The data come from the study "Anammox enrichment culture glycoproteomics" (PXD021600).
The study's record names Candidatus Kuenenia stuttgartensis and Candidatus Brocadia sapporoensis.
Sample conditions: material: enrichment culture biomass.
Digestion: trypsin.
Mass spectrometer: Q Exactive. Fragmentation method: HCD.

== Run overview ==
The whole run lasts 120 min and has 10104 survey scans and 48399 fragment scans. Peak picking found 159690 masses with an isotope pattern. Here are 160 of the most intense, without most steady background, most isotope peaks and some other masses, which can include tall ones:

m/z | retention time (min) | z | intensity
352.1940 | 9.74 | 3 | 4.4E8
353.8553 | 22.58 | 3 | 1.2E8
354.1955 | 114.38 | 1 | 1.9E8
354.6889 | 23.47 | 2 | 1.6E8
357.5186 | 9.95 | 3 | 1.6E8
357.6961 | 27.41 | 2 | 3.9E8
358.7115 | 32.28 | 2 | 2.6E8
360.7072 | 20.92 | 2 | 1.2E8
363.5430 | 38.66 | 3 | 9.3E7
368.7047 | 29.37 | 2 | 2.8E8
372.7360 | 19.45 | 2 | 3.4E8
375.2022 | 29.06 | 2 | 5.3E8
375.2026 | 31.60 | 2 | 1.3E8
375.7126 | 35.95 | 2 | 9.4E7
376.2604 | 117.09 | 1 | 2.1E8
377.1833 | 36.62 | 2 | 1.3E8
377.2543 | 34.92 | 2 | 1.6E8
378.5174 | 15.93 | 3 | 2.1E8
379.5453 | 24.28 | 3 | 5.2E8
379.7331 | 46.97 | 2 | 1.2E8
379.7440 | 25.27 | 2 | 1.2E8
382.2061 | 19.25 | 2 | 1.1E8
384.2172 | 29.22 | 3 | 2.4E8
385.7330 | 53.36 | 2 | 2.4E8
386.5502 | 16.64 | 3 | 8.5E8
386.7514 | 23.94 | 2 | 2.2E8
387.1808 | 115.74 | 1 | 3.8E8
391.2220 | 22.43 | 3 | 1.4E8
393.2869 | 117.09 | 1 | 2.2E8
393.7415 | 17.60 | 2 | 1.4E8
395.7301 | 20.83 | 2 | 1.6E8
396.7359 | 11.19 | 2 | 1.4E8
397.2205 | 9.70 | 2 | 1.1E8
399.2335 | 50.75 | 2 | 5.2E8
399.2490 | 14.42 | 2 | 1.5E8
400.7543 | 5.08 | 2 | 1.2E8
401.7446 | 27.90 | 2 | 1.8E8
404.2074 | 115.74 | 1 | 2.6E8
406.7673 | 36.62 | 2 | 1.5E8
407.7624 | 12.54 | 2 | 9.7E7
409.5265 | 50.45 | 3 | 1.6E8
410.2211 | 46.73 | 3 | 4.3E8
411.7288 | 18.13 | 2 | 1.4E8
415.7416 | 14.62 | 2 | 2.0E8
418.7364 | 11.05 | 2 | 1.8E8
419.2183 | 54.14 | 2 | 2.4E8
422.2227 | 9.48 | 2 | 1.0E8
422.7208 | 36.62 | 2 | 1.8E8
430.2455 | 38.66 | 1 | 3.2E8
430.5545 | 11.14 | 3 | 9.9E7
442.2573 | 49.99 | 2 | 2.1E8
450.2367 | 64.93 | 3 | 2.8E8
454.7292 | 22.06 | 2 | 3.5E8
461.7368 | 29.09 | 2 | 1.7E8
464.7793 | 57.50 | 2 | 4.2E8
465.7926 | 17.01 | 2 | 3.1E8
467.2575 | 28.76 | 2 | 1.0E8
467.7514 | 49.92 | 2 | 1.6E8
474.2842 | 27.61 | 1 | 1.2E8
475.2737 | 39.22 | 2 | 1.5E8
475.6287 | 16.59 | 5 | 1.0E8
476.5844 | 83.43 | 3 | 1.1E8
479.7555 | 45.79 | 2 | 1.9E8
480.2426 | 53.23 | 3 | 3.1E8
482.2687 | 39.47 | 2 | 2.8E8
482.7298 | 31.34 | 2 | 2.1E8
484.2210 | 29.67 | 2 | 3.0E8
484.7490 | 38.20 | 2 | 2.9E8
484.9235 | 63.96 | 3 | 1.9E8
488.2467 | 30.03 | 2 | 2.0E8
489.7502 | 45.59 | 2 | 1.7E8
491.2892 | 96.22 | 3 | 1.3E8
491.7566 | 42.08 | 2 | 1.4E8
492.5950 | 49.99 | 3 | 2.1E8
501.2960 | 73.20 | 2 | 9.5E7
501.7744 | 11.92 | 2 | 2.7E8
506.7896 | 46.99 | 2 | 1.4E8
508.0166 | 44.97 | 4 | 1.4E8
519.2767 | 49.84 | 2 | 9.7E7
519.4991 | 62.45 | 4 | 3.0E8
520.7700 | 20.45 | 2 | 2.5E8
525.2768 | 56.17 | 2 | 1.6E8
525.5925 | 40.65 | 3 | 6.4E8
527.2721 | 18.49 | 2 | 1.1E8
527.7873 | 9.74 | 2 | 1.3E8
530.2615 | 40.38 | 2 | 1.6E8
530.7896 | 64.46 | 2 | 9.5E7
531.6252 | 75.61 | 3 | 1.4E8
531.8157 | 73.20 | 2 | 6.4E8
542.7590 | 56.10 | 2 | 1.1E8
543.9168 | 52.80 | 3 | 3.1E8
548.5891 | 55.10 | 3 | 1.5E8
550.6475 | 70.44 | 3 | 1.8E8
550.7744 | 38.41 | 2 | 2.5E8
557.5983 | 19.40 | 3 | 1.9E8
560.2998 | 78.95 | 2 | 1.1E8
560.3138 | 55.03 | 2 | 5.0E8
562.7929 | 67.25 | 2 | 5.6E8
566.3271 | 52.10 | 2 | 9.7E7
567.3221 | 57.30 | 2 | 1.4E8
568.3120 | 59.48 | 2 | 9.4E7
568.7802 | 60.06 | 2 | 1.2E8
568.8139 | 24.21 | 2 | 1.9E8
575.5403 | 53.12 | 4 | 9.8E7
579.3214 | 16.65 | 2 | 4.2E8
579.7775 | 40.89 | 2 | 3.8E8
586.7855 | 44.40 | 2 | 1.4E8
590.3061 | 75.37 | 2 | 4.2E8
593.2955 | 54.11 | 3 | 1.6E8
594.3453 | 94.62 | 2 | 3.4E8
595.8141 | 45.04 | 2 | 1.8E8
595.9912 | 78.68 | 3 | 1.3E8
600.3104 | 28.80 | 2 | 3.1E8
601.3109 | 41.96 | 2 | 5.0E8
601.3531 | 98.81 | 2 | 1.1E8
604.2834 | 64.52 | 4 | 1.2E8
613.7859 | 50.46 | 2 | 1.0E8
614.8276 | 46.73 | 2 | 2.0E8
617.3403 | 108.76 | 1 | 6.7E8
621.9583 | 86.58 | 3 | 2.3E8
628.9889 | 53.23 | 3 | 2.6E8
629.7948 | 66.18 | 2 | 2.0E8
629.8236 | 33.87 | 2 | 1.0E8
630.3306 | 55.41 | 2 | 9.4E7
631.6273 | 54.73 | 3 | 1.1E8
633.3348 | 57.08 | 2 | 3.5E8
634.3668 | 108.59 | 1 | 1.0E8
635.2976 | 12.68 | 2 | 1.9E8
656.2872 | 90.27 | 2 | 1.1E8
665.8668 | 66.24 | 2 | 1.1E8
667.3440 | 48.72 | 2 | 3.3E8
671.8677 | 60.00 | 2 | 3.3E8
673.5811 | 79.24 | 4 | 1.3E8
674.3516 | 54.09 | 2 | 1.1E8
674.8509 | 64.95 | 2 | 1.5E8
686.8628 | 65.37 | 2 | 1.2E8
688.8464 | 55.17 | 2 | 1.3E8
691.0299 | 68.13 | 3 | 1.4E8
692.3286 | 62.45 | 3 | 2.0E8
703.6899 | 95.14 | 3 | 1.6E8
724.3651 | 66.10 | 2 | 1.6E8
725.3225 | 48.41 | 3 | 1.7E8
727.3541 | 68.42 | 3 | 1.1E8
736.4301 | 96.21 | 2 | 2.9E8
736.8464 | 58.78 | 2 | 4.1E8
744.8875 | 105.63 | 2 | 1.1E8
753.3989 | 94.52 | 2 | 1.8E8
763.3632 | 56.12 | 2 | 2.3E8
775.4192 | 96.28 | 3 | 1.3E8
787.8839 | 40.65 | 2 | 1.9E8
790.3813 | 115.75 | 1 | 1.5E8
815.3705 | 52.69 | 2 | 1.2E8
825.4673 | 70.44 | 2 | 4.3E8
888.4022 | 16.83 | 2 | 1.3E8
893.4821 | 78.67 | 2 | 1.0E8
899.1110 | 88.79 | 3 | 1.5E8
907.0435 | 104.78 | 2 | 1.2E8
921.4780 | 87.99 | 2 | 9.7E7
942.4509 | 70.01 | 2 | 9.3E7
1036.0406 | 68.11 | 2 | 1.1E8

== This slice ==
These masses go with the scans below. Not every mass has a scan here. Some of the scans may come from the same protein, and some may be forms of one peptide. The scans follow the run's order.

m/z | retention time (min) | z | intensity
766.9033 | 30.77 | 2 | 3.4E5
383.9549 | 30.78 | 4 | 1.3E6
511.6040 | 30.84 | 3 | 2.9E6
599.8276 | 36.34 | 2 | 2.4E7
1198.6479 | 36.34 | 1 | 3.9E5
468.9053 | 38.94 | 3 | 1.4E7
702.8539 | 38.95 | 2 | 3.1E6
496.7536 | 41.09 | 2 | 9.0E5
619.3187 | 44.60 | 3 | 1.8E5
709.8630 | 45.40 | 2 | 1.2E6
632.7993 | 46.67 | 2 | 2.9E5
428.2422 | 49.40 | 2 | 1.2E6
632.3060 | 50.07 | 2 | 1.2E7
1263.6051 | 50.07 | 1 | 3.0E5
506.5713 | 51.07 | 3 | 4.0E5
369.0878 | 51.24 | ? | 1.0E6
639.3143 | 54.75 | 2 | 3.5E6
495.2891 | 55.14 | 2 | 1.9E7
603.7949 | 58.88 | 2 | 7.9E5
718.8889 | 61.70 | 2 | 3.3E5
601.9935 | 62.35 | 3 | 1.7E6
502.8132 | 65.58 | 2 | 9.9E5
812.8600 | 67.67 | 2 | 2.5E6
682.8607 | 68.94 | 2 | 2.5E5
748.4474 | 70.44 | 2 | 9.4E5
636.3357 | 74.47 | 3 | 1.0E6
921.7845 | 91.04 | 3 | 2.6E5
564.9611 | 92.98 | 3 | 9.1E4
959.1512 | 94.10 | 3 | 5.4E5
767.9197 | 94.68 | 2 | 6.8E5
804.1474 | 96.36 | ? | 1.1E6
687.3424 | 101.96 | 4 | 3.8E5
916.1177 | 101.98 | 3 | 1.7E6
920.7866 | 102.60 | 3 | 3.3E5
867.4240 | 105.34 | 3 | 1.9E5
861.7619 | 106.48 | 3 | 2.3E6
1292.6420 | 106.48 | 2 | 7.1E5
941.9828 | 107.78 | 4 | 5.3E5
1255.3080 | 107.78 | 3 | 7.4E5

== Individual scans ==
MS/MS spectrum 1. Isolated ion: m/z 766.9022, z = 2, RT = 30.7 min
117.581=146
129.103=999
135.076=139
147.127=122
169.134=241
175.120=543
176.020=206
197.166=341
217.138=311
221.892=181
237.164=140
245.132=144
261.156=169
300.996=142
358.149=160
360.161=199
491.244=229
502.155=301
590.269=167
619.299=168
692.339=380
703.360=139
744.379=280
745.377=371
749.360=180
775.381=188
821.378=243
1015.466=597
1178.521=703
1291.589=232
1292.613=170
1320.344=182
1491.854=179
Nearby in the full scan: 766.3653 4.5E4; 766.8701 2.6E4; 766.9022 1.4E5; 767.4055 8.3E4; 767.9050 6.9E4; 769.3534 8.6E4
Fragment annotation: y1+ at 175.120, internal YGH at 358.149, y6+ at 692.339, y7+ at 821.378, y9+ at 1015.466, y10+ at 1178.521, y11+ at 1291.589
Assignment: KIIYGHEAMESVR (99%)

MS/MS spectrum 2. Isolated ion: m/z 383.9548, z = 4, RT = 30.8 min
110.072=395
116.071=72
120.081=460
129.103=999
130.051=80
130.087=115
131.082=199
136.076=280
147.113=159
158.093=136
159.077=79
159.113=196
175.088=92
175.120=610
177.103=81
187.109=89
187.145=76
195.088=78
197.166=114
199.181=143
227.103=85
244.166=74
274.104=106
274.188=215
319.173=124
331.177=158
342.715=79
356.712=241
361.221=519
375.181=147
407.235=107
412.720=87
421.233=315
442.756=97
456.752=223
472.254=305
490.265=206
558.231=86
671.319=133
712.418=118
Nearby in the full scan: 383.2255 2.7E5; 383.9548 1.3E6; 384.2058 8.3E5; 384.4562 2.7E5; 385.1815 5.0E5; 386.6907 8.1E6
Fragment annotation: immonium H at 110.072, immonium Y at 136.076, y1-NH3+ at 158.093, internal SV-CO at 159.113, y1+ at 175.120, internal SV at 187.109, internal GH at 195.088, y2+ at 274.188, b6++ at 356.712, y3+ at 361.221, b7-NH3++ at 412.720, b7++ at 421.233, b8++ at 456.752, y4-H2O+ at 472.254, y4+ at 490.265, b6+ at 712.418
Assignment: KIIYGHEAMESVR (99%)

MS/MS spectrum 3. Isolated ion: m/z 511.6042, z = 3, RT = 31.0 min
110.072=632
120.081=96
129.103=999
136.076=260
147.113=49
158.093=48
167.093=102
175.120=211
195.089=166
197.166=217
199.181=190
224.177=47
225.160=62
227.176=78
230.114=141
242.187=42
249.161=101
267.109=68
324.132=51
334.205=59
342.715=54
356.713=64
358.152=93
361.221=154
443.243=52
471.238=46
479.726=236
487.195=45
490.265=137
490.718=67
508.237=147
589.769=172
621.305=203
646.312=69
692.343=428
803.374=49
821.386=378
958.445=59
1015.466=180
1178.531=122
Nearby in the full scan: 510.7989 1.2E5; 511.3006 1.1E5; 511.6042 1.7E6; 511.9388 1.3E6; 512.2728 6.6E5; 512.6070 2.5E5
The same neutral mass as scan 2, at another charge and at about the same time. The peaks in common include scan 2's b6++, y1+, y3+ and y4+.
Fragment annotation: immonium H at 110.072, immonium Y at 136.076, y1-NH3+ at 158.093, internal GH-CO at 167.093, y1+ at 175.120, internal GH at 195.089, internal II-CO at 199.181, b2-H2O+ at 224.177, b2-NH3+ at 225.160, internal II at 227.176, b2+ at 242.187, internal HE at 267.109, internal GHE at 324.132, b6++ at 356.713, internal YGH at 358.152, y3+ at 361.221, internal IYGH at 471.238, y8++ at 479.726, internal YGHE at 487.195, y4+ at 490.265, y9++ at 508.237, y10++ at 589.769, y5+ at 621.305, y11++ at 646.312, y6+ at 692.343, y7-H2O+ at 803.374, y7+ at 821.386, y8+ at 958.445, y9+ at 1015.466, y10+ at 1178.531
Assignment: KIIYGHEAMESVR (99%)

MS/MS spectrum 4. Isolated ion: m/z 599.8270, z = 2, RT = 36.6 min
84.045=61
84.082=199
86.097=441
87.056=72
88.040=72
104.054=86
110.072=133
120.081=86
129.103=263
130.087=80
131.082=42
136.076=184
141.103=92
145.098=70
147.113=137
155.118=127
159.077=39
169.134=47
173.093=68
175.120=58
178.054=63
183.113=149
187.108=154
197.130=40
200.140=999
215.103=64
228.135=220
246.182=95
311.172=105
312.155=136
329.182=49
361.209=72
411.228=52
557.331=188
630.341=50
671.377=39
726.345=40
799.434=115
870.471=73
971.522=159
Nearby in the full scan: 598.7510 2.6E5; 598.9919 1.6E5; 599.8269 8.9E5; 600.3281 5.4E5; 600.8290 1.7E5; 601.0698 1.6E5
Fragment annotation: immonium K-NH3 at 84.082, immonium L/I at 86.097, a1+ at 87.056, immonium D at 88.040, y1-H2O+ at 129.103, y1-NH3+ at 130.087, internal TA-CO at 145.098, y1+ at 147.113, internal PV-CO at 169.134, internal TA at 173.093, internal VD-CO at 187.108, internal PV at 197.130, a2+ at 200.140, internal VD at 215.103, b2+ at 228.135, y2+ at 246.182, b3-H2O+ at 311.172, b3-NH3+ at 312.155, b3+ at 329.182, y3+ at 361.209, internal PVDV at 411.228, y5+ at 557.331, y6+ at 671.377, y8+ at 799.434, y9+ at 870.471, y10+ at 971.522
Assignment: NITAGANPVDVK (99%)

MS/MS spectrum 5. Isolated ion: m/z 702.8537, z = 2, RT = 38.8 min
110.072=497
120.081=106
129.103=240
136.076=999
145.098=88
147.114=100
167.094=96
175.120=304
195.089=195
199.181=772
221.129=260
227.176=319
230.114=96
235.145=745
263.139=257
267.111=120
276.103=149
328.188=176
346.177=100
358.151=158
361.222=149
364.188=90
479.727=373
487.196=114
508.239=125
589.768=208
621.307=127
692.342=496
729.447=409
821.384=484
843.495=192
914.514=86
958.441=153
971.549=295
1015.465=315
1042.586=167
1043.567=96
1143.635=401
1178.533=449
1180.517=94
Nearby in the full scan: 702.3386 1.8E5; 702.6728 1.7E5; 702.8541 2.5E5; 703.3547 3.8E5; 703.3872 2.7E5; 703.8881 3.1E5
Compared with scan 1, this peptide measures about 128.10 Da lighter. Shared peaks include scan 1's y1+, y6+, y7+, y9+ and y10+.
Fragment annotation: immonium H at 110.072, immonium Y at 136.076, internal GH-CO at 167.094, y1+ at 175.120, internal GH at 195.089, a2+ at 199.181, b2+ at 227.176, internal HE at 267.111, internal YGH at 358.151, y3+ at 361.222, y8++ at 479.727, internal YGHE at 487.196, y9++ at 508.239, y10++ at 589.768, y5+ at 621.307, y6+ at 692.342, y7+ at 821.384, y8+ at 958.441, y9+ at 1015.465, y10+ at 1178.533
Assignment: IIYGHEAMESVR (99%)

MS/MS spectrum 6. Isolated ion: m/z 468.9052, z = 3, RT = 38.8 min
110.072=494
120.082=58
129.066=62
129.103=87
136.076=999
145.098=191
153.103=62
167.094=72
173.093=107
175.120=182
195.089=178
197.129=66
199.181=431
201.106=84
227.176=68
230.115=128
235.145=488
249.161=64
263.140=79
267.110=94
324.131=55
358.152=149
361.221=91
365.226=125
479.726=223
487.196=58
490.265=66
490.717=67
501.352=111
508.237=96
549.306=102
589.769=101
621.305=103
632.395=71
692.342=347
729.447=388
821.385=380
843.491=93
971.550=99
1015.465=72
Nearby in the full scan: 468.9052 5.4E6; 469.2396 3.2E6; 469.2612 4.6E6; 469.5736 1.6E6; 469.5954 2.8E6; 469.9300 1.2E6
The same neutral mass as scan 5, at another charge and at about the same time. The peaks in common include scan 5's y3+, y5+, y6+, y7+, y8++, y9+, y9++ and y10++.
Fragment annotation: immonium H at 110.072, immonium Y at 136.076, internal GH-CO at 167.094, y1+ at 175.120, internal GH at 195.089, a2+ at 199.181, b2+ at 227.176, internal HE at 267.110, internal GHE at 324.131, internal YGH at 358.152, y3+ at 361.221, y8++ at 479.726, internal YGHE at 487.196, y4+ at 490.265, y9++ at 508.237, y10++ at 589.769, y5+ at 621.305, y6+ at 692.342, y7+ at 821.385, y9+ at 1015.465
Assignment: IIYGHEAMESVR (99%)

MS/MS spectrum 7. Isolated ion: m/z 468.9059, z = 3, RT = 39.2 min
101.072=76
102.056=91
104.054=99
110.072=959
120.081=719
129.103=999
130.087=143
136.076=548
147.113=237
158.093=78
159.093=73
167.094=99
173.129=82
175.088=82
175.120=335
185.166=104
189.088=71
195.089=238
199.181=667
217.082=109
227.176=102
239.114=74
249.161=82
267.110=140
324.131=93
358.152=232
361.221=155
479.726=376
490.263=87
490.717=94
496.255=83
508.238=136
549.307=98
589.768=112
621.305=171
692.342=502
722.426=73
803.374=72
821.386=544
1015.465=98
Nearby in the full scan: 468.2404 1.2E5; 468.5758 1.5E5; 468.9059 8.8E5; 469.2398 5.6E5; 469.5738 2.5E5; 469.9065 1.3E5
Same precursor as scan 6 and at about the same time. Recurring here: scan 6's y4+, y5+, y6+, y7+, y8++, y9+, y9++ and y10++.
Fragment annotation: immonium E at 102.056, immonium M at 104.054, immonium H at 110.072, immonium Y at 136.076, y1-NH3+ at 158.093, internal GH-CO at 167.094, y1+ at 175.120, internal ES-CO at 189.088, internal GH at 195.089, a2+ at 199.181, internal ES at 217.082, b2+ at 227.176, internal HE-CO at 239.114, internal HE at 267.110, internal GHE at 324.131, internal YGH at 358.152, y3+ at 361.221, y8++ at 479.726, y4+ at 490.263, y9++ at 508.238, y10++ at 589.768, y5+ at 621.305, y6+ at 692.342, y7-H2O+ at 803.374, y7+ at 821.386, y9+ at 1015.465
Assignment: IIYGHEAMESVR (99%)

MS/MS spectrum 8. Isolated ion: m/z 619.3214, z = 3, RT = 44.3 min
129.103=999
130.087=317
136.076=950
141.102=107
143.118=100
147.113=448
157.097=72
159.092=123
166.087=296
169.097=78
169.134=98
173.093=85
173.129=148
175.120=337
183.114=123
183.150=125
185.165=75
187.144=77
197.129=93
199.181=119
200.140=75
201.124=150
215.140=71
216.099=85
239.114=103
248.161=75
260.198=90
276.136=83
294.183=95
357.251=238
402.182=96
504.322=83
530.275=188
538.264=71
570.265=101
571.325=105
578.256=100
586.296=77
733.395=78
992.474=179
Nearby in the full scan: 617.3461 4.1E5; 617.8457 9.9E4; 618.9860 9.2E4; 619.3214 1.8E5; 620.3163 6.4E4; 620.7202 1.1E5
Fragment annotation: y1-H2O+ at 129.103, y1-NH3+ at 130.087, immonium Y at 136.076, y1+ at 147.113, y2+ at 260.198, y3+ at 357.251, internal YTH at 402.182, y4+ at 504.322, b4+ at 530.275, y6+ at 733.395
Assignment: KYTHYVTTQNDFPLK selected as M+1 (90%)

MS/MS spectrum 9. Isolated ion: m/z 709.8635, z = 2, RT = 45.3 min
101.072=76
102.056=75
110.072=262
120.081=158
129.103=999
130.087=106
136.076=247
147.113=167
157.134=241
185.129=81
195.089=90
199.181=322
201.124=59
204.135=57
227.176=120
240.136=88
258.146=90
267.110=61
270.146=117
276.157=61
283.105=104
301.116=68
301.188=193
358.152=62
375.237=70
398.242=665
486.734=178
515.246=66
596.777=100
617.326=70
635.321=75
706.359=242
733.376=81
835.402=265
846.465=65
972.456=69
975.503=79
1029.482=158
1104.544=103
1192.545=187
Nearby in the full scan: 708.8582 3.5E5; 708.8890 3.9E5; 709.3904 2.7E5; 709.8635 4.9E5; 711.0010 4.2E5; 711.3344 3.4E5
Against scan 7, this peptide measures about 14.02 Da heavier. The peaks in common include scan 7's b2+. Shifted by that mass, divided by the ion's charge: scan 7's y3+ to 375.237, y5+ to 635.321, y6+ to 706.359, y7+ to 835.402, y8++ to 486.734.
Fragment annotation: immonium E at 102.056, immonium H at 110.072, immonium Y at 136.076, a2+ at 199.181, b2+ at 227.176, internal YGH at 358.152, y3+ at 375.237, y8++ at 486.734, y9++ at 515.246, y10++ at 596.777, y5+ at 635.321, y6+ at 706.359, y7+ at 835.402, y8+ at 972.456, y9+ at 1029.482, y10+ at 1192.545
Assignment: IIYGHEAMESVR(me) (75%); else IIYGHEAME(me)SVR (15%)

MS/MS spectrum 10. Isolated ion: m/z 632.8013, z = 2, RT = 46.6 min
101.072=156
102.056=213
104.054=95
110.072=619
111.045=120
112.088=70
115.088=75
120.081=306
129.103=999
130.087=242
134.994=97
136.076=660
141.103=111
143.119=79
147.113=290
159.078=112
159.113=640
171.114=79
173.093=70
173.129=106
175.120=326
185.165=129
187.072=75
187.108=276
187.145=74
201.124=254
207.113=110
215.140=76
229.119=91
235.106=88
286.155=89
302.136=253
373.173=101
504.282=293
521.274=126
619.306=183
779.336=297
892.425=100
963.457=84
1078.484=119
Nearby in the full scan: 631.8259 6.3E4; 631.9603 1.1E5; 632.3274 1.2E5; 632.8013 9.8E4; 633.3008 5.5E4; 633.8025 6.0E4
Fragment annotation: immonium E at 102.056, immonium R-NH3 at 112.088, a2+ at 159.113, y1+ at 175.120, b2+ at 187.108, b3+ at 302.136, b4+ at 373.173, y4+ at 504.282, y5+ at 619.306, y6+ at 779.336, y7+ at 892.425, y8+ at 963.457, y9+ at 1078.484
Assignment: SVDALC(cam)N(deam)ELSR (99%)

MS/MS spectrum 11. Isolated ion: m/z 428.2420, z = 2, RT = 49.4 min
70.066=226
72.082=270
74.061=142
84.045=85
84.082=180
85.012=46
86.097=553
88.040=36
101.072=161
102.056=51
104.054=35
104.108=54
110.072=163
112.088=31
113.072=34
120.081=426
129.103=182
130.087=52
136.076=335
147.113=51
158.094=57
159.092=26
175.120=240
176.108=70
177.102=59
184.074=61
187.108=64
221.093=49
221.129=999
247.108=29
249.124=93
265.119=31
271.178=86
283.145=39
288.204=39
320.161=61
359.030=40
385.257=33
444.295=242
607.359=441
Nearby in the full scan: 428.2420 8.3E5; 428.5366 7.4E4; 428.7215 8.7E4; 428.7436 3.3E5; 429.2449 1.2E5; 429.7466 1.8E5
Fragment annotation: immonium V at 72.082, a1+ at 74.061, immonium L/I at 86.097, immonium R-NH3 at 112.088, immonium F at 120.081, immonium Y at 136.076, y1-NH3+ at 158.094, y1+ at 175.120, internal YG at 221.093, a2+ at 221.129, b2+ at 249.124, y2-NH3+ at 271.178, y2+ at 288.204, internal YGV at 320.161, y4+ at 444.295, y5+ at 607.359
Assignment: TFYGVLR (98%)

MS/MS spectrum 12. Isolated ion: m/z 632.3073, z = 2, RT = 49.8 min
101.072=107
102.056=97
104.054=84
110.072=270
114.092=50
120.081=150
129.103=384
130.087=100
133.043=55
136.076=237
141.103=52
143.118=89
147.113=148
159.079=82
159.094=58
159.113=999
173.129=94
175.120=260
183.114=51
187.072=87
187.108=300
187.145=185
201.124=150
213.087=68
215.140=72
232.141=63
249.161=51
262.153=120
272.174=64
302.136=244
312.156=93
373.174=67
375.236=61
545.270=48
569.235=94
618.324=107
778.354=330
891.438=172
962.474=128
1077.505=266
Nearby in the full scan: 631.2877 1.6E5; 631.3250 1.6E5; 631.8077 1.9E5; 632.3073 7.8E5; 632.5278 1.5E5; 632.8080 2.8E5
Against scan 10, the neutral mass is about 0.99 Da lighter. Recurring here: scan 10's b2+, b3+, b4+ and y1+. Shifted by that mass: scan 10's y5+ to 618.324, y6+ to 778.354, y7+ to 891.438, y8+ to 962.474, y9+ to 1077.505.
Fragment annotation: immonium E at 102.056, immonium C(cam) at 133.043, internal DA-CO at 159.079, a2+ at 159.113, internal LS-CO at 173.129, y1+ at 175.120, internal LS-H2O at 183.114, internal DA at 187.072, b2+ at 187.108, internal LS at 201.124, y2+ at 262.153, b3+ at 302.136, b4+ at 373.174, y3+ at 375.236, y5+ at 618.324, y6+ at 778.354, y7+ at 891.438, y8+ at 962.474, y9+ at 1077.505
Assignment: SVDALC(cam)NELSR (99%)

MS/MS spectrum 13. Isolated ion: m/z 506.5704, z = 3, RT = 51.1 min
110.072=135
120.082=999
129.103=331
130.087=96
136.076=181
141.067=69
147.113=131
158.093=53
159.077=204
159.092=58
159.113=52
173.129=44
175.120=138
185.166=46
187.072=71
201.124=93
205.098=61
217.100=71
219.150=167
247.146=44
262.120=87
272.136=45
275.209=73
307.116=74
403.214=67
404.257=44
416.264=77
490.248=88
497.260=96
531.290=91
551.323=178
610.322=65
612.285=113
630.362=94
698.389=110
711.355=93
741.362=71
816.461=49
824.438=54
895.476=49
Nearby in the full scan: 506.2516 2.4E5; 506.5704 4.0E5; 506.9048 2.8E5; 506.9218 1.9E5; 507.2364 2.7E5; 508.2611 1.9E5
Fragment annotation: immonium F at 120.082, y1-H2O+ at 129.103, y1-NH3+ at 130.087, immonium Y at 136.076, y1+ at 147.113, a2+ at 159.077, internal TV-CO at 173.129, b2+ at 187.072, internal TV at 201.124, internal FG at 205.098, y2+ at 275.209, y5+ at 610.322, y6+ at 741.362
Assignment: DAFGADTVMYGDKK (90%)

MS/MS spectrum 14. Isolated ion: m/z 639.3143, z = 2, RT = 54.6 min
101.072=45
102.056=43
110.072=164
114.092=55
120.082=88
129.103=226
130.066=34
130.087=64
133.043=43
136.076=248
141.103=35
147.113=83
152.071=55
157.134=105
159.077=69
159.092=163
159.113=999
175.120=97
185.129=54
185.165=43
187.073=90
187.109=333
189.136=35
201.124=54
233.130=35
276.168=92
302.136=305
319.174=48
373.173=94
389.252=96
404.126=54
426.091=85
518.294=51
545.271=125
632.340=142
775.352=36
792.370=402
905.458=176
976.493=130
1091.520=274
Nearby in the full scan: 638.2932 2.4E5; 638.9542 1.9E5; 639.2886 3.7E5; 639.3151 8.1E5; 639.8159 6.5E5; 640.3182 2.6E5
Against scan 12, this peptide measures about 14.01 Da heavier. Recurring here: scan 12's b2+, b3+ and b4+. Shifted by that mass: scan 12's y1+ to 189.136, y2+ to 276.168, y3+ to 389.252, y5+ to 632.340, y6+ to 792.370.
Fragment annotation: immonium E at 102.056, immonium C(cam) at 133.043, internal AL-CO at 157.134, internal DA-CO at 159.077, a2+ at 159.113, internal AL at 185.129, internal DA at 187.073, b2+ at 187.109, y1+ at 189.136, internal LS at 201.124, y2+ at 276.168, b3+ at 302.136, b4+ at 373.173, y3+ at 389.252, internal C(cam)NE at 404.126, y4+ at 518.294, y5+ at 632.340, y6+ at 792.370, y7+ at 905.458, y8+ at 976.493, y9+ at 1091.520
Assignment: SVDALC(cam)NELSR(me) (85%)

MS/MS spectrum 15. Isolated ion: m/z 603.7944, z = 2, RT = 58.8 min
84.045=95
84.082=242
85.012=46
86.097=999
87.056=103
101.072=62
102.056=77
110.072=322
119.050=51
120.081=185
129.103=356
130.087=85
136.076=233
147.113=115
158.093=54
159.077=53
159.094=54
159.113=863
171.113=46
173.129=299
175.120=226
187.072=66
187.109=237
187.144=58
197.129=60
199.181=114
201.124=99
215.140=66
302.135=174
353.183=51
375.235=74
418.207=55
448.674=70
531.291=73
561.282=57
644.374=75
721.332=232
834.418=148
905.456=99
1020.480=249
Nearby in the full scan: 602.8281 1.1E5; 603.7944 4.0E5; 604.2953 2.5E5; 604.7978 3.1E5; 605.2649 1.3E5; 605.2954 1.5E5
Relative to scan 12, the neutral mass is about 57.03 Da lighter. Shared peaks include scan 12's b2+, b3+, y1+ and y3+. Shifted by that mass: scan 12's y6+ to 721.332, y7+ to 834.418, y8+ to 905.456, y9+ to 1020.480.
Fragment annotation: immonium E-H2O at 84.045, immonium L/I at 86.097, immonium N at 87.056, immonium E at 102.056, y1-NH3+ at 158.093, internal DA-CO at 159.077, a2+ at 159.113, internal LS-CO at 173.129, y1+ at 175.120, internal DA at 187.072, b2+ at 187.109, internal LS at 201.124, b3+ at 302.135, y3+ at 375.235, y6+ at 721.332, y7+ at 834.418, y8+ at 905.456, y9+ at 1020.480
Assignment: SVDALCNELSR (99%)

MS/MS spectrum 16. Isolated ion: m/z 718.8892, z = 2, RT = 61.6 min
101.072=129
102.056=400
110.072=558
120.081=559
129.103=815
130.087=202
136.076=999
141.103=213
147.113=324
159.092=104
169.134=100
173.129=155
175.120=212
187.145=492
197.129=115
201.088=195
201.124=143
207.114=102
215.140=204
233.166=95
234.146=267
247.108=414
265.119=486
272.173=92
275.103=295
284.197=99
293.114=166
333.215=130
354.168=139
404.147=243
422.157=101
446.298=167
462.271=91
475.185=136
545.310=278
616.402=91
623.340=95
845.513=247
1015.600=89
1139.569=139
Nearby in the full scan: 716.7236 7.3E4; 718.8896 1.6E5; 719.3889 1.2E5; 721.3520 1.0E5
Fragment annotation: immonium Q at 101.072, a1+ at 102.056, y1-H2O+ at 129.103, y1-NH3+ at 130.087, immonium Y at 136.076, y1+ at 147.113, internal VT-CO at 173.129, internal EA at 201.088, internal VT at 201.124, y2+ at 234.146, a2+ at 265.119, b2-H2O+ at 275.103, internal GIL at 284.197, b2+ at 293.114, y3+ at 333.215, b3-H2O+ at 404.147, b3+ at 422.157, y4+ at 446.298, b4-H2O+ at 475.185, y6+ at 616.402, y8+ at 845.513
Assignment: EYEAVTQGILVSK (99%)

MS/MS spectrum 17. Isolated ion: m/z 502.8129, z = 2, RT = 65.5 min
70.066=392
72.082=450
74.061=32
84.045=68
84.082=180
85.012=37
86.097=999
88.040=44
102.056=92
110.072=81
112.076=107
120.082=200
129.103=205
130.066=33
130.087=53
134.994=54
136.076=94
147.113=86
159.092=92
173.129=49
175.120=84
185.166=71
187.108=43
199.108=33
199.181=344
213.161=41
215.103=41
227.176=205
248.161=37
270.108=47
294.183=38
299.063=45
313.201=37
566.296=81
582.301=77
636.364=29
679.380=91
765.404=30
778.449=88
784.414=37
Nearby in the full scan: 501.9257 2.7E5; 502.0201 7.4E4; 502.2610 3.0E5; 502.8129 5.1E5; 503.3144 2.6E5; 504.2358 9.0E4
Fragment annotation: immonium V at 72.082, immonium T at 74.061, immonium K-NH3 at 84.082, immonium L/I at 86.097, immonium F at 120.082, y1-H2O+ at 129.103, y1-NH3+ at 130.087, y1+ at 147.113, internal LV-CO at 185.166, a2+ at 199.181, internal LV at 213.161, b2+ at 227.176, y2+ at 248.161, y5+ at 566.296, y6+ at 679.380, y7+ at 778.449
Assignment: ILVLGNFTK (99%)

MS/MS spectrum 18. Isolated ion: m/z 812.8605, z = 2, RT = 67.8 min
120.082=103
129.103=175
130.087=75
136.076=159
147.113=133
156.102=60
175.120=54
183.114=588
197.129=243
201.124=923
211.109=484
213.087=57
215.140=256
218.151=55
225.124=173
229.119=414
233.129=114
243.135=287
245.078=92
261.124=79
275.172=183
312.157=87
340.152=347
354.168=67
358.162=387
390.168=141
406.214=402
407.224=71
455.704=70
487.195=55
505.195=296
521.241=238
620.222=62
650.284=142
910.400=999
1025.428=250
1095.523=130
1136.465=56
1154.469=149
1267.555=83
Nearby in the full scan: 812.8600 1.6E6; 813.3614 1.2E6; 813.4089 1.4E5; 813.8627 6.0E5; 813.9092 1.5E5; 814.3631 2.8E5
Fragment annotation: y1-H2O+ at 129.103, y1-NH3+ at 130.087, immonium Y at 136.076, y1+ at 147.113, a2+ at 201.124, b2-H2O+ at 211.109, internal DP at 213.087, internal EL-CO at 215.140, y2+ at 218.151, internal EL-H2O at 225.124, b2+ at 229.119, internal PY-CO at 233.129, internal EL at 243.135, internal ED at 245.078, internal PY at 261.124, y3+ at 275.172, b3-H2O+ at 340.152, b3+ at 358.162, internal PYE at 390.168, y4+ at 406.214, y8++ at 455.704, internal EDPY at 505.195, y5+ at 521.241, y6+ at 650.284, y8+ at 910.400, y9+ at 1025.428, y10-H2O+ at 1136.465, y10+ at 1154.469, y11+ at 1267.555
Assignment: EVELEDPYEDMGAK (99%)

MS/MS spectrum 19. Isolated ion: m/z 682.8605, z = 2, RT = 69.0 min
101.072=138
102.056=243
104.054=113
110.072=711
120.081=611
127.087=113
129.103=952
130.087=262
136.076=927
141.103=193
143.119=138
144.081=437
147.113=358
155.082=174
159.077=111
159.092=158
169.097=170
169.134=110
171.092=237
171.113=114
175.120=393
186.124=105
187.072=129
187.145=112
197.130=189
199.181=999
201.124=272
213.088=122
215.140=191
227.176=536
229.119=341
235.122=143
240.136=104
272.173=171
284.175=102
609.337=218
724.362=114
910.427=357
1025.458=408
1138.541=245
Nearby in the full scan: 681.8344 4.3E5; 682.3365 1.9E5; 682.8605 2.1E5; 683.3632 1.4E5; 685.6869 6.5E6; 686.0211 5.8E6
Fragment annotation: immonium E at 102.056, immonium Y at 136.076, y1+ at 175.120, a2+ at 199.181, b2+ at 227.176, y5+ at 609.337, y6+ at 724.362, y8+ at 910.427, y9+ at 1025.458, y10+ at 1138.541
Assignment: LLIDGEDVATYR (95%)

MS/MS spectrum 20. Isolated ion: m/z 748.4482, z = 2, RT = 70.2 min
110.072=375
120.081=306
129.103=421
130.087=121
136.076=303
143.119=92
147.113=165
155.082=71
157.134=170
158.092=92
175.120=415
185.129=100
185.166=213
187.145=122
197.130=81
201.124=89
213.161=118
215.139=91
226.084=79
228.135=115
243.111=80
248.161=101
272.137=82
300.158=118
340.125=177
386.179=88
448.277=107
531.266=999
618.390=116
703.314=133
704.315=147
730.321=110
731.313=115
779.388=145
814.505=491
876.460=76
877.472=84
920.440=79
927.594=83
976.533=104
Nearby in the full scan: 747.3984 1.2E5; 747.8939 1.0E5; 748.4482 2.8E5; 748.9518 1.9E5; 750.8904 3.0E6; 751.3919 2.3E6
Fragment annotation: y1-H2O+ at 129.103, y1-NH3+ at 130.087, y1+ at 147.113, a2+ at 185.166, b2+ at 213.161, y2+ at 248.161, y4+ at 448.277, y6+ at 618.390, y8+ at 814.505, y9+ at 927.594
Assignment: LVQNNLPVGLSLTK (99%)

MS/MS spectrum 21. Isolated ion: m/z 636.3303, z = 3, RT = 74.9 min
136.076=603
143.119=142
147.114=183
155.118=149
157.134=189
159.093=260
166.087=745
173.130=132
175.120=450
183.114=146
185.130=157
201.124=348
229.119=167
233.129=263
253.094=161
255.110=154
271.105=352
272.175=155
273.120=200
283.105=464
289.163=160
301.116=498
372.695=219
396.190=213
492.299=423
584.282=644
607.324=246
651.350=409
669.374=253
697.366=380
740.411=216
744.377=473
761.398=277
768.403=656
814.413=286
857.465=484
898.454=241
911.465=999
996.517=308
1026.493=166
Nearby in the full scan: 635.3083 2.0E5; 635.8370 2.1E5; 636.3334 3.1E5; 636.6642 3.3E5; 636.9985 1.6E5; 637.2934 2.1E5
Fragment annotation: immonium Y at 136.076, y1+ at 175.120, b5+ at 584.282, y5+ at 651.350, a6+ at 669.374, b6+ at 697.366, a7+ at 740.411, b7+ at 768.403, y6+ at 814.413, y7+ at 911.465, b9+ at 996.517, y8+ at 1026.493
Assignment: SRPENIAIDPYTEVFR (99%)

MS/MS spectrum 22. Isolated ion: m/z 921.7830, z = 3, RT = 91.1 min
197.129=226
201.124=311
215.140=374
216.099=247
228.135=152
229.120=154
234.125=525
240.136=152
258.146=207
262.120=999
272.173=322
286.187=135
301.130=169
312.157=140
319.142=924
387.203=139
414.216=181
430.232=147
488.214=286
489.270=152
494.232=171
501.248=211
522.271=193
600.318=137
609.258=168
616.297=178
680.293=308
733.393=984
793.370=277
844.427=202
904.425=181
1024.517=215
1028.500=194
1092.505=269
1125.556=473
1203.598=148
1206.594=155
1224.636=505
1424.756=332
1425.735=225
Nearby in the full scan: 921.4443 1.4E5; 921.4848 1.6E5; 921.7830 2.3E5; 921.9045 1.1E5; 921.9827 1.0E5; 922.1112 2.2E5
Fragment annotation: a2+ at 215.140, y2-H2O+ at 258.146, b3-H2O+ at 312.157, y4-CH4SO+ at 430.232, y4+ at 494.232, y5+ at 609.258, y6-CH4SO+ at 616.297, y6+ at 680.293, y7+ at 793.370, y8-NH3+ at 904.425, y10-CH4SO+ at 1028.500, y10+ at 1092.505
Assignment: EISQIATIAANNDSEIGNQIADAM(ox)EK selected as M+1 (55%)

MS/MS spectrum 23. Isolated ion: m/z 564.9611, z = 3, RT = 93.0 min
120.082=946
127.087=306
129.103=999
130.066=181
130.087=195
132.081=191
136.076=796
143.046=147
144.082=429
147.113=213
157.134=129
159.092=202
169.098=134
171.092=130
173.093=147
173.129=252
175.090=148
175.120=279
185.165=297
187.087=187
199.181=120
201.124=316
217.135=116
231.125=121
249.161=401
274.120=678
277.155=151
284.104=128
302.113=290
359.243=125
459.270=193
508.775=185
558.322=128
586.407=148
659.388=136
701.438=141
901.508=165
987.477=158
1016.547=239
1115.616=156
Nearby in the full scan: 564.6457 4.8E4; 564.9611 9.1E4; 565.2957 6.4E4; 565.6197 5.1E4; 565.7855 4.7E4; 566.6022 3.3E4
Fragment annotation: immonium F at 120.082, y1-H2O+ at 129.103, y1-NH3+ at 130.087, y1+ at 147.113, immonium W at 159.092
Assignment: EGVSFNLDWKEIQK (50%)

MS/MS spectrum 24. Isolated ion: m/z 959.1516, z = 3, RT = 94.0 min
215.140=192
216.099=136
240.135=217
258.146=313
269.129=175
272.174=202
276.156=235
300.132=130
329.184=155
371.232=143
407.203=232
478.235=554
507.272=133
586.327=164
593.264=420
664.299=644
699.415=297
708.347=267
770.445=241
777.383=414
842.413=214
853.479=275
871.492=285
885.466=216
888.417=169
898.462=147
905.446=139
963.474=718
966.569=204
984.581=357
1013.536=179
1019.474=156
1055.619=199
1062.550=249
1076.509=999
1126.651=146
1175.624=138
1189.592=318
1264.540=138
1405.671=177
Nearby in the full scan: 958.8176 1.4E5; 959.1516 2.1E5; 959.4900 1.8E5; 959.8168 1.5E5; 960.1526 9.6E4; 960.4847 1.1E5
Fragment annotation: internal TI at 215.140, internal SQ at 216.099, b2-H2O+ at 240.135, b2+ at 258.146, y2+ at 276.156, internal ANN at 300.132, internal ISQ at 329.184, b3+ at 371.232, y3+ at 407.203, y4+ at 478.235, b5+ at 586.327, y5+ at 593.264, y6+ at 664.299, b6+ at 699.415, b7+ at 770.445, y7+ at 777.383, b8-H2O+ at 853.479, b8+ at 871.492, y8-NH3+ at 888.417, y8+ at 905.446, b9-H2O+ at 966.569, b9+ at 984.581, b10+ at 1055.619, y10+ at 1076.509, b11+ at 1126.651, y11+ at 1189.592, y13+ at 1405.671
Assignment: KEISQIATIAANNDSEIGNQIADAMEK selected as M+1 (95%)

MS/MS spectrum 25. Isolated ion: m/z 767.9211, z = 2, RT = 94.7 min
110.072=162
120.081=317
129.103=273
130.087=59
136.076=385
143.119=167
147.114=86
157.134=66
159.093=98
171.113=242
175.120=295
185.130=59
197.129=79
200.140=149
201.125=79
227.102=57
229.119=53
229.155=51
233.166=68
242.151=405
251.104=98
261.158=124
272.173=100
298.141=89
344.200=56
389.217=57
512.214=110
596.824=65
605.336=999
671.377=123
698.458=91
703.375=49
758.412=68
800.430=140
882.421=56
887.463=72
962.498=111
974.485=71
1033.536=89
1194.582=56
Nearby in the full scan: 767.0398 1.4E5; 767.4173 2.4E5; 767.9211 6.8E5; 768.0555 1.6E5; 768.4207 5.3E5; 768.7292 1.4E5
Fragment annotation: immonium F at 120.081, y1-H2O+ at 129.103, y1-NH3+ at 130.087, a2+ at 143.119, y1+ at 147.114, b2+ at 171.113, b3+ at 242.151, y2+ at 261.158, internal PEA at 298.141, internal LFAG at 389.217, y6+ at 671.377, y7+ at 758.412, y8-H2O+ at 887.463, y9+ at 962.498, y10+ at 1033.536
Assignment: GIALFAGFSPEAINK (99%)

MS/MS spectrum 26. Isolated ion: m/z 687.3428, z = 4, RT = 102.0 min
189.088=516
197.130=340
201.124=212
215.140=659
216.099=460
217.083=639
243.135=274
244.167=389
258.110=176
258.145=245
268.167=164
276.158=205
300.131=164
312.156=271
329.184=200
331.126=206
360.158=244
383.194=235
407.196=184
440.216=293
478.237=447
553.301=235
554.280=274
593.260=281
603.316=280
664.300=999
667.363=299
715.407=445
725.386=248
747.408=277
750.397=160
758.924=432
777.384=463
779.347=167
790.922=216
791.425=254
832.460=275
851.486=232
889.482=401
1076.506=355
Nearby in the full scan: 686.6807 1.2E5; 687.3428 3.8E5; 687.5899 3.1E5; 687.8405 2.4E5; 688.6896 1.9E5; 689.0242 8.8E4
Fragment annotation: internal SE-CO at 189.088, internal IS at 201.124, a2+ at 215.140, internal SQ at 216.099, internal SE at 217.083, b2+ at 243.135, internal ADA at 258.110, y2-H2O+ at 258.145, y2+ at 276.158, internal ANN at 300.131, b3-H2O+ at 312.156, internal ISQ at 329.184, y3+ at 407.196, b4-H2O+ at 440.216, y4+ at 478.237, b5-H2O+ at 553.301, b5-NH3+ at 554.280, y5+ at 593.260, y6+ at 664.300, b7-H2O+ at 725.386, y7+ at 777.384, y10+ at 1076.506
Assignment: EISQIATIAANNDSEIGNQIADAMEK (90%)

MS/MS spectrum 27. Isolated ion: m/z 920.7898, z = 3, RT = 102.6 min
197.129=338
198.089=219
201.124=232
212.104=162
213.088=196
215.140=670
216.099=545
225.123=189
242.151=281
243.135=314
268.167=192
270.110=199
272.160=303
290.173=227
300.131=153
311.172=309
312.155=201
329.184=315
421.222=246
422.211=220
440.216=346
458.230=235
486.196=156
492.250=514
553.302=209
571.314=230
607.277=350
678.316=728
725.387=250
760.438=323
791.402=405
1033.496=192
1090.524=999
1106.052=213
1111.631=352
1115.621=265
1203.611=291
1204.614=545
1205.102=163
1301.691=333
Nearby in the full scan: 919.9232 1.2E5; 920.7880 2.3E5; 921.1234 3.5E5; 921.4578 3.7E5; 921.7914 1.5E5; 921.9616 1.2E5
Fragment annotation: internal SQ-H2O at 198.089, internal IS at 201.124, a2+ at 215.140, internal SQ at 216.099, b2-H2O+ at 225.123, internal QI at 242.151, b2+ at 243.135, y2-H2O+ at 272.160, y2+ at 290.173, internal ANN at 300.131, internal ISQ-H2O at 311.172, b3-H2O+ at 312.155, internal ISQ at 329.184, b4-H2O+ at 440.216, b4+ at 458.230, y4+ at 492.250, b5-H2O+ at 553.302, b5+ at 571.314, y5+ at 607.277, y6+ at 678.316, b7-H2O+ at 725.387, y7+ at 791.402, y9+ at 1033.496, y10+ at 1090.524, y11+ at 1203.611
Assignment: EISQIATIAANNDSEIGNQIADAME(me)K (40%)

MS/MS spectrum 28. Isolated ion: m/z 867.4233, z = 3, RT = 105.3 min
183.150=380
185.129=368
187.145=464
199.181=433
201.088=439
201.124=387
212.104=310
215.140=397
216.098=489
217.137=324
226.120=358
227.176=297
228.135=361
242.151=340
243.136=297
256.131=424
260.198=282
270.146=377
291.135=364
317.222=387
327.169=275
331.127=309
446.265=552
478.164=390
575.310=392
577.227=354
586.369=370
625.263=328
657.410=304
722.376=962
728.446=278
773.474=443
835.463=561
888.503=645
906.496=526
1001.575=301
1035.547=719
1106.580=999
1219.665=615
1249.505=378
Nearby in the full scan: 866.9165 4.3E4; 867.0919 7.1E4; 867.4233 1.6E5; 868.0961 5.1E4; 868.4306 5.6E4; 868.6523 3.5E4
Fragment annotation: internal LA at 185.129, internal TI-CO at 187.145, internal IL-CO at 199.181, internal AE at 201.088, internal TI at 215.140, b2+ at 216.098, internal IL at 227.176, y2+ at 260.198, y3+ at 317.222, b3+ at 331.127, y4+ at 446.265, b4+ at 478.164, y5+ at 575.310, b5+ at 577.227, y6+ at 722.376, y7+ at 835.463, y8-H2O+ at 888.503, y8+ at 906.496, y9+ at 1035.547, y10+ at 1106.580, y11+ at 1219.665, b13-H2O+ at 1249.505
Assignment: TNDM(ox)VGDGTSTATILAEAIFEEGLK selected as M+1 (90%); else TNDM(ox)VGDGTSTATLLAEAIFEEGLK selected as M+1 (5%)

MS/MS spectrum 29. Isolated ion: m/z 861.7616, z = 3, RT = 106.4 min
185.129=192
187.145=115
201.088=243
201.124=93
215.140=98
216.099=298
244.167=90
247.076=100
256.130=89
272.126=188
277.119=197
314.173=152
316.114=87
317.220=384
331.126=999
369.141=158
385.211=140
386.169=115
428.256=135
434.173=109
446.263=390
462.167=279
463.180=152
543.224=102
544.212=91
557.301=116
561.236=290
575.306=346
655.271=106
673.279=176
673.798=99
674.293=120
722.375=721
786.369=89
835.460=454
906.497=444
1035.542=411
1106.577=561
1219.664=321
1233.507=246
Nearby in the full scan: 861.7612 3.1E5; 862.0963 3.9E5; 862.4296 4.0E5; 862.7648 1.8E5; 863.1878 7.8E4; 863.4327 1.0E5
Fragment annotation: internal LA at 185.129, internal TI-CO at 187.145, internal AE at 201.088, internal TI at 215.140, b2+ at 216.099, internal DM at 247.076, internal VGD at 272.126, internal FE at 277.119, internal LAE at 314.173, internal EEG at 316.114, y3+ at 317.220, b3+ at 331.126, internal LAEA at 385.211, y4-H2O+ at 428.256, a4+ at 434.173, y4+ at 446.263, b4+ at 462.167, b5-H2O+ at 543.224, b5-NH3+ at 544.212, y5-H2O+ at 557.301, b5+ at 561.236, y5+ at 575.306, y6+ at 722.375, y7+ at 835.460, y8+ at 906.497, y9+ at 1035.542, y10+ at 1106.577, y11+ at 1219.664, b13-H2O+ at 1233.507
Assignment: TNDMVGDGTSTATILAEAIFEEGLK (80%); else TNDMVGDGTSTATLLAEAIFEEGLK (15%)

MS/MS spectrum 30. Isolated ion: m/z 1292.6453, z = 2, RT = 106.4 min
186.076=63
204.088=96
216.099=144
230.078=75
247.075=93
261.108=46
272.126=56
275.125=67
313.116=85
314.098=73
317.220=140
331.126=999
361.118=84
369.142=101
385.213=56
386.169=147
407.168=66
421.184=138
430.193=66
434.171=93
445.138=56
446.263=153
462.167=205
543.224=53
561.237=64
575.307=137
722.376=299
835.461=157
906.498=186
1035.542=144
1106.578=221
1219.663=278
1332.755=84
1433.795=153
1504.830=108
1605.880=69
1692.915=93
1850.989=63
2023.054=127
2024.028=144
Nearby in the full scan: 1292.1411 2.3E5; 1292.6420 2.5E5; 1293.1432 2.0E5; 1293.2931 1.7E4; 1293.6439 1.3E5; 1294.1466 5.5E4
Fragment annotation: b2+ at 216.099, internal ND at 230.078, internal DM at 247.075, internal VGD at 272.126, b3-H2O+ at 313.116, b3-NH3+ at 314.098, y3+ at 317.220, b3+ at 331.126, internal NDM at 361.118, internal LAEA at 385.213, a4+ at 434.171, b4-NH3+ at 445.138, y4+ at 446.263, b4+ at 462.167, b5-H2O+ at 543.224, b5+ at 561.237, y5+ at 575.307, y6+ at 722.376, y7+ at 835.461, y8+ at 906.498, y9+ at 1035.542, y10+ at 1106.578, y11+ at 1219.663, y12+ at 1332.755, y13+ at 1433.795, y14+ at 1504.830, y15+ at 1605.880, y16+ at 1692.915, y18+ at 1850.989
Assignment: TNDMVGDGTSTATILAEAIFEEGLK selected as M+1 (80%); else TNDMVGDGTSTATLLAEAIFEEGLK selected as M+1 (5%)

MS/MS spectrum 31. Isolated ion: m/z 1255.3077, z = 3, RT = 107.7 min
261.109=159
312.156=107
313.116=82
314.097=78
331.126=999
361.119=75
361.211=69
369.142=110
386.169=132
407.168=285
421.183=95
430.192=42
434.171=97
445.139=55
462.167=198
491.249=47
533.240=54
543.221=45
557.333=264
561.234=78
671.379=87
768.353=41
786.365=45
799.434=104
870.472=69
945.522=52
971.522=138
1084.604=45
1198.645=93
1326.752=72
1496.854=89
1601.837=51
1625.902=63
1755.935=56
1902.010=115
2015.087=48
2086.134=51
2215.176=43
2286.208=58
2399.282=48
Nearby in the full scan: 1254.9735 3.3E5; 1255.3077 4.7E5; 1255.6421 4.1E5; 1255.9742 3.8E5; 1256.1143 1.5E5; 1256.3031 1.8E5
Fragment annotation: internal PVD at 312.156, b3-H2O+ at 313.116, b3-NH3+ at 314.097, b3+ at 331.126, internal NDM at 361.119, y3+ at 361.211, a4+ at 434.171, b4-NH3+ at 445.139, b4+ at 462.167, a5+ at 533.240, b5-H2O+ at 543.221, y5+ at 557.333, b5+ at 561.234, y6+ at 671.379, y8+ at 799.434, y9+ at 870.472, y10+ at 971.522, y11+ at 1084.604, y12+ at 1198.645, y13+ at 1326.752, y15+ at 1496.854, y32++ at 1601.837, y16+ at 1625.902, y18+ at 1902.010, y19+ at 2015.087, y20+ at 2086.134, y21+ at 2215.176, y22+ at 2286.208, y23+ at 2399.282
Assignment: TNDMVGDGTSTATILAEAIFEEGLKNITAGANPVDVK selected as M+1 (99%)

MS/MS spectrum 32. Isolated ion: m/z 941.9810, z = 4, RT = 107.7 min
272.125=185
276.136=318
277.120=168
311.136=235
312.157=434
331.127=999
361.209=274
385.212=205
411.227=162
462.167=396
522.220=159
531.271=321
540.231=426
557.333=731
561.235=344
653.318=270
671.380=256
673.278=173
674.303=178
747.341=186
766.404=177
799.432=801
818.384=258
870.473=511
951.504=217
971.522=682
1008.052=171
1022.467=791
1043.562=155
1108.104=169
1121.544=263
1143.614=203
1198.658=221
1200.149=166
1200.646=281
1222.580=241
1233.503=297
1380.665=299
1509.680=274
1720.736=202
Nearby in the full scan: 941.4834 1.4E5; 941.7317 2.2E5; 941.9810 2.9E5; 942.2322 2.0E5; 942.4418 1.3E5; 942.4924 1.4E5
Fragment annotation: internal VGD at 272.125, internal FE at 277.120, internal PVD at 312.157, b3+ at 331.127, y3+ at 361.209, internal LAEA at 385.212, internal PVDV at 411.227, b4+ at 462.167, y5+ at 557.333, b5+ at 561.235, y6+ at 671.380, y8+ at 799.432, y9+ at 870.473, y18++ at 951.504, y10+ at 971.522, y19++ at 1008.052, y20++ at 1043.562, y21++ at 1108.104, y22++ at 1143.614, y12+ at 1198.658, y23++ at 1200.149, y23++ isotope at 1200.646, b13-H2O+ at 1233.503
Assignment: TNDMVGDGTSTATILAEAIFEEGLKNITAGANPVDVK selected as M+2 (90%)

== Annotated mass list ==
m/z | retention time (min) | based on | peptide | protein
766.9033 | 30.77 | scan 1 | KIIYGHEAMESVR | groEL
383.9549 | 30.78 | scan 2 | KIIYGHEAMESVR | groEL
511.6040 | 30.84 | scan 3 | KIIYGHEAMESVR | groEL
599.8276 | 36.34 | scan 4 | NITAGANPVDVK | groEL
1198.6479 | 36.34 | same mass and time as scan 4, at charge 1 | NITAGANPVDVK | groEL
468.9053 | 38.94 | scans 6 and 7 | IIYGHEAMESVR | groEL
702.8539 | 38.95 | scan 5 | IIYGHEAMESVR | groEL
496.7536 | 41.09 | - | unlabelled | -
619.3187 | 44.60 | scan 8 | KYTHYVTTQNDFPLK selected as M+1 | Peptidase M1 membrane alanine aminopeptidase domain-containing protein (Q1PVE4)
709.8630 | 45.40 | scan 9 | IIYGHEAMESVR(me) (site uncertain) | groEL
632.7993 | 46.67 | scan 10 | SVDALC(cam)N(deam)ELSR | groEL
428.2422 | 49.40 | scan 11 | TFYGVLR | ppnK
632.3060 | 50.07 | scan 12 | SVDALC(cam)NELSR | groEL
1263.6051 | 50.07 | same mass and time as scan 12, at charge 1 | SVDALC(cam)NELSR | groEL
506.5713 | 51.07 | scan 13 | DAFGADTVMYGDKK | Peptidase M1 membrane alanine aminopeptidase domain-containing protein (Q1PVE4)
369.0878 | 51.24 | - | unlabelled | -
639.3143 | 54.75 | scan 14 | SVDALC(cam)NELSR(me) | groEL
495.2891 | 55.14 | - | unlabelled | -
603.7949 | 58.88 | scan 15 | SVDALCNELSR | groEL
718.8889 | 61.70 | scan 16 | EYEAVTQGILVSK | Peptidase M1 membrane alanine aminopeptidase domain-containing protein (Q1PVE4)
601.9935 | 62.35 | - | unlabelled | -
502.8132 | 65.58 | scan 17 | ILVLGNFTK | ppnK
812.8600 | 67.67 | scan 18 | EVELEDPYEDMGAK | groEL
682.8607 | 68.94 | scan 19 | LLIDGEDVATYR | ppnK
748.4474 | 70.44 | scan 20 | LVQNNLPVGLSLTK | Peptidase M1 membrane alanine aminopeptidase domain-containing protein (Q1PVE4)
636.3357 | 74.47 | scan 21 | SRPENIAIDPYTEVFR | Peptidase M1 membrane alanine aminopeptidase domain-containing protein (Q1PVE4)
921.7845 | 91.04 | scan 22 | EISQIATIAANNDSEIGNQIADAM(ox)EK selected as M+1 (uncertain) | groEL, if the peptide is right
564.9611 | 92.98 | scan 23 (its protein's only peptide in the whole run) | EGVSFNLDWKEIQK (only a guess) | Conserved hypothetical protein CHP02391 domain-containing protein (A0A6G7GIR7), if the peptide is right (rests on one peptide)
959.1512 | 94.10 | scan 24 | KEISQIATIAANNDSEIGNQIADAMEK selected as M+1 | groEL
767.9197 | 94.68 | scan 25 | GIALFAGFSPEAINK | Peptidase M1 membrane alanine aminopeptidase domain-containing protein (Q1PVE4)
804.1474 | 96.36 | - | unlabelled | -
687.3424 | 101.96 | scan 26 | EISQIATIAANNDSEIGNQIADAMEK | groEL
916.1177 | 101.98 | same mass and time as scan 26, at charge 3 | EISQIATIAANNDSEIGNQIADAMEK | groEL
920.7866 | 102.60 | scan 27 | EISQIATIAANNDSEIGNQIADAME(me)K (only a guess) | groEL, if the peptide is right
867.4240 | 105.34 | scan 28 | TNDM(ox)VGDGTSTATILAEAIFEEGLK selected as M+1 | groEL
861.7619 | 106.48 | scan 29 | TNDMVGDGTSTATILAEAIFEEGLK (I or L uncertain) | groEL
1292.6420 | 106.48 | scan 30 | TNDMVGDGTSTATILAEAIFEEGLK selected as M+1 (I or L uncertain) | groEL
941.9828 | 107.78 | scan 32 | TNDMVGDGTSTATILAEAIFEEGLKNITAGANPVDVK selected as M+2 | groEL
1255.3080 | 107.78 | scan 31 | TNDMVGDGTSTATILAEAIFEEGLKNITAGANPVDVK selected as M+1 | groEL

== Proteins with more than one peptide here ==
- Scans 1, 2, 3, 4, 5, 6, 7, 9, 10, 12, 14, 15, 18, 24, 26, 28, 29, 30, 31 and 32: 9 peptides of Chaperonin GroEL (groEL, Q1PZK4, Kuenenia stuttgartiensis). These scans cover residues 5-17, 59-72, 81-117, 123-133 and 142-168 of its 537 residues. Scans 22 and 27 may belong here too.
- Scans 8, 13, 16, 20, 21 and 25: 6 peptides of Peptidase M1 membrane alanine aminopeptidase domain-containing protein (KsCSTR_49530, Q1PVE4, Kuenenia stuttgartiensis). These scans cover residues 176-188, 353-367, 512-527, 606-633 and 649-663 of its 702 residues.
- Scans 11, 17 and 19: 3 peptides of NAD kinase (ppnK, Q1PV53, Kuenenia stuttgartiensis). These scans cover residues 4-12, 147-158 and 259-265 of its 279 residues.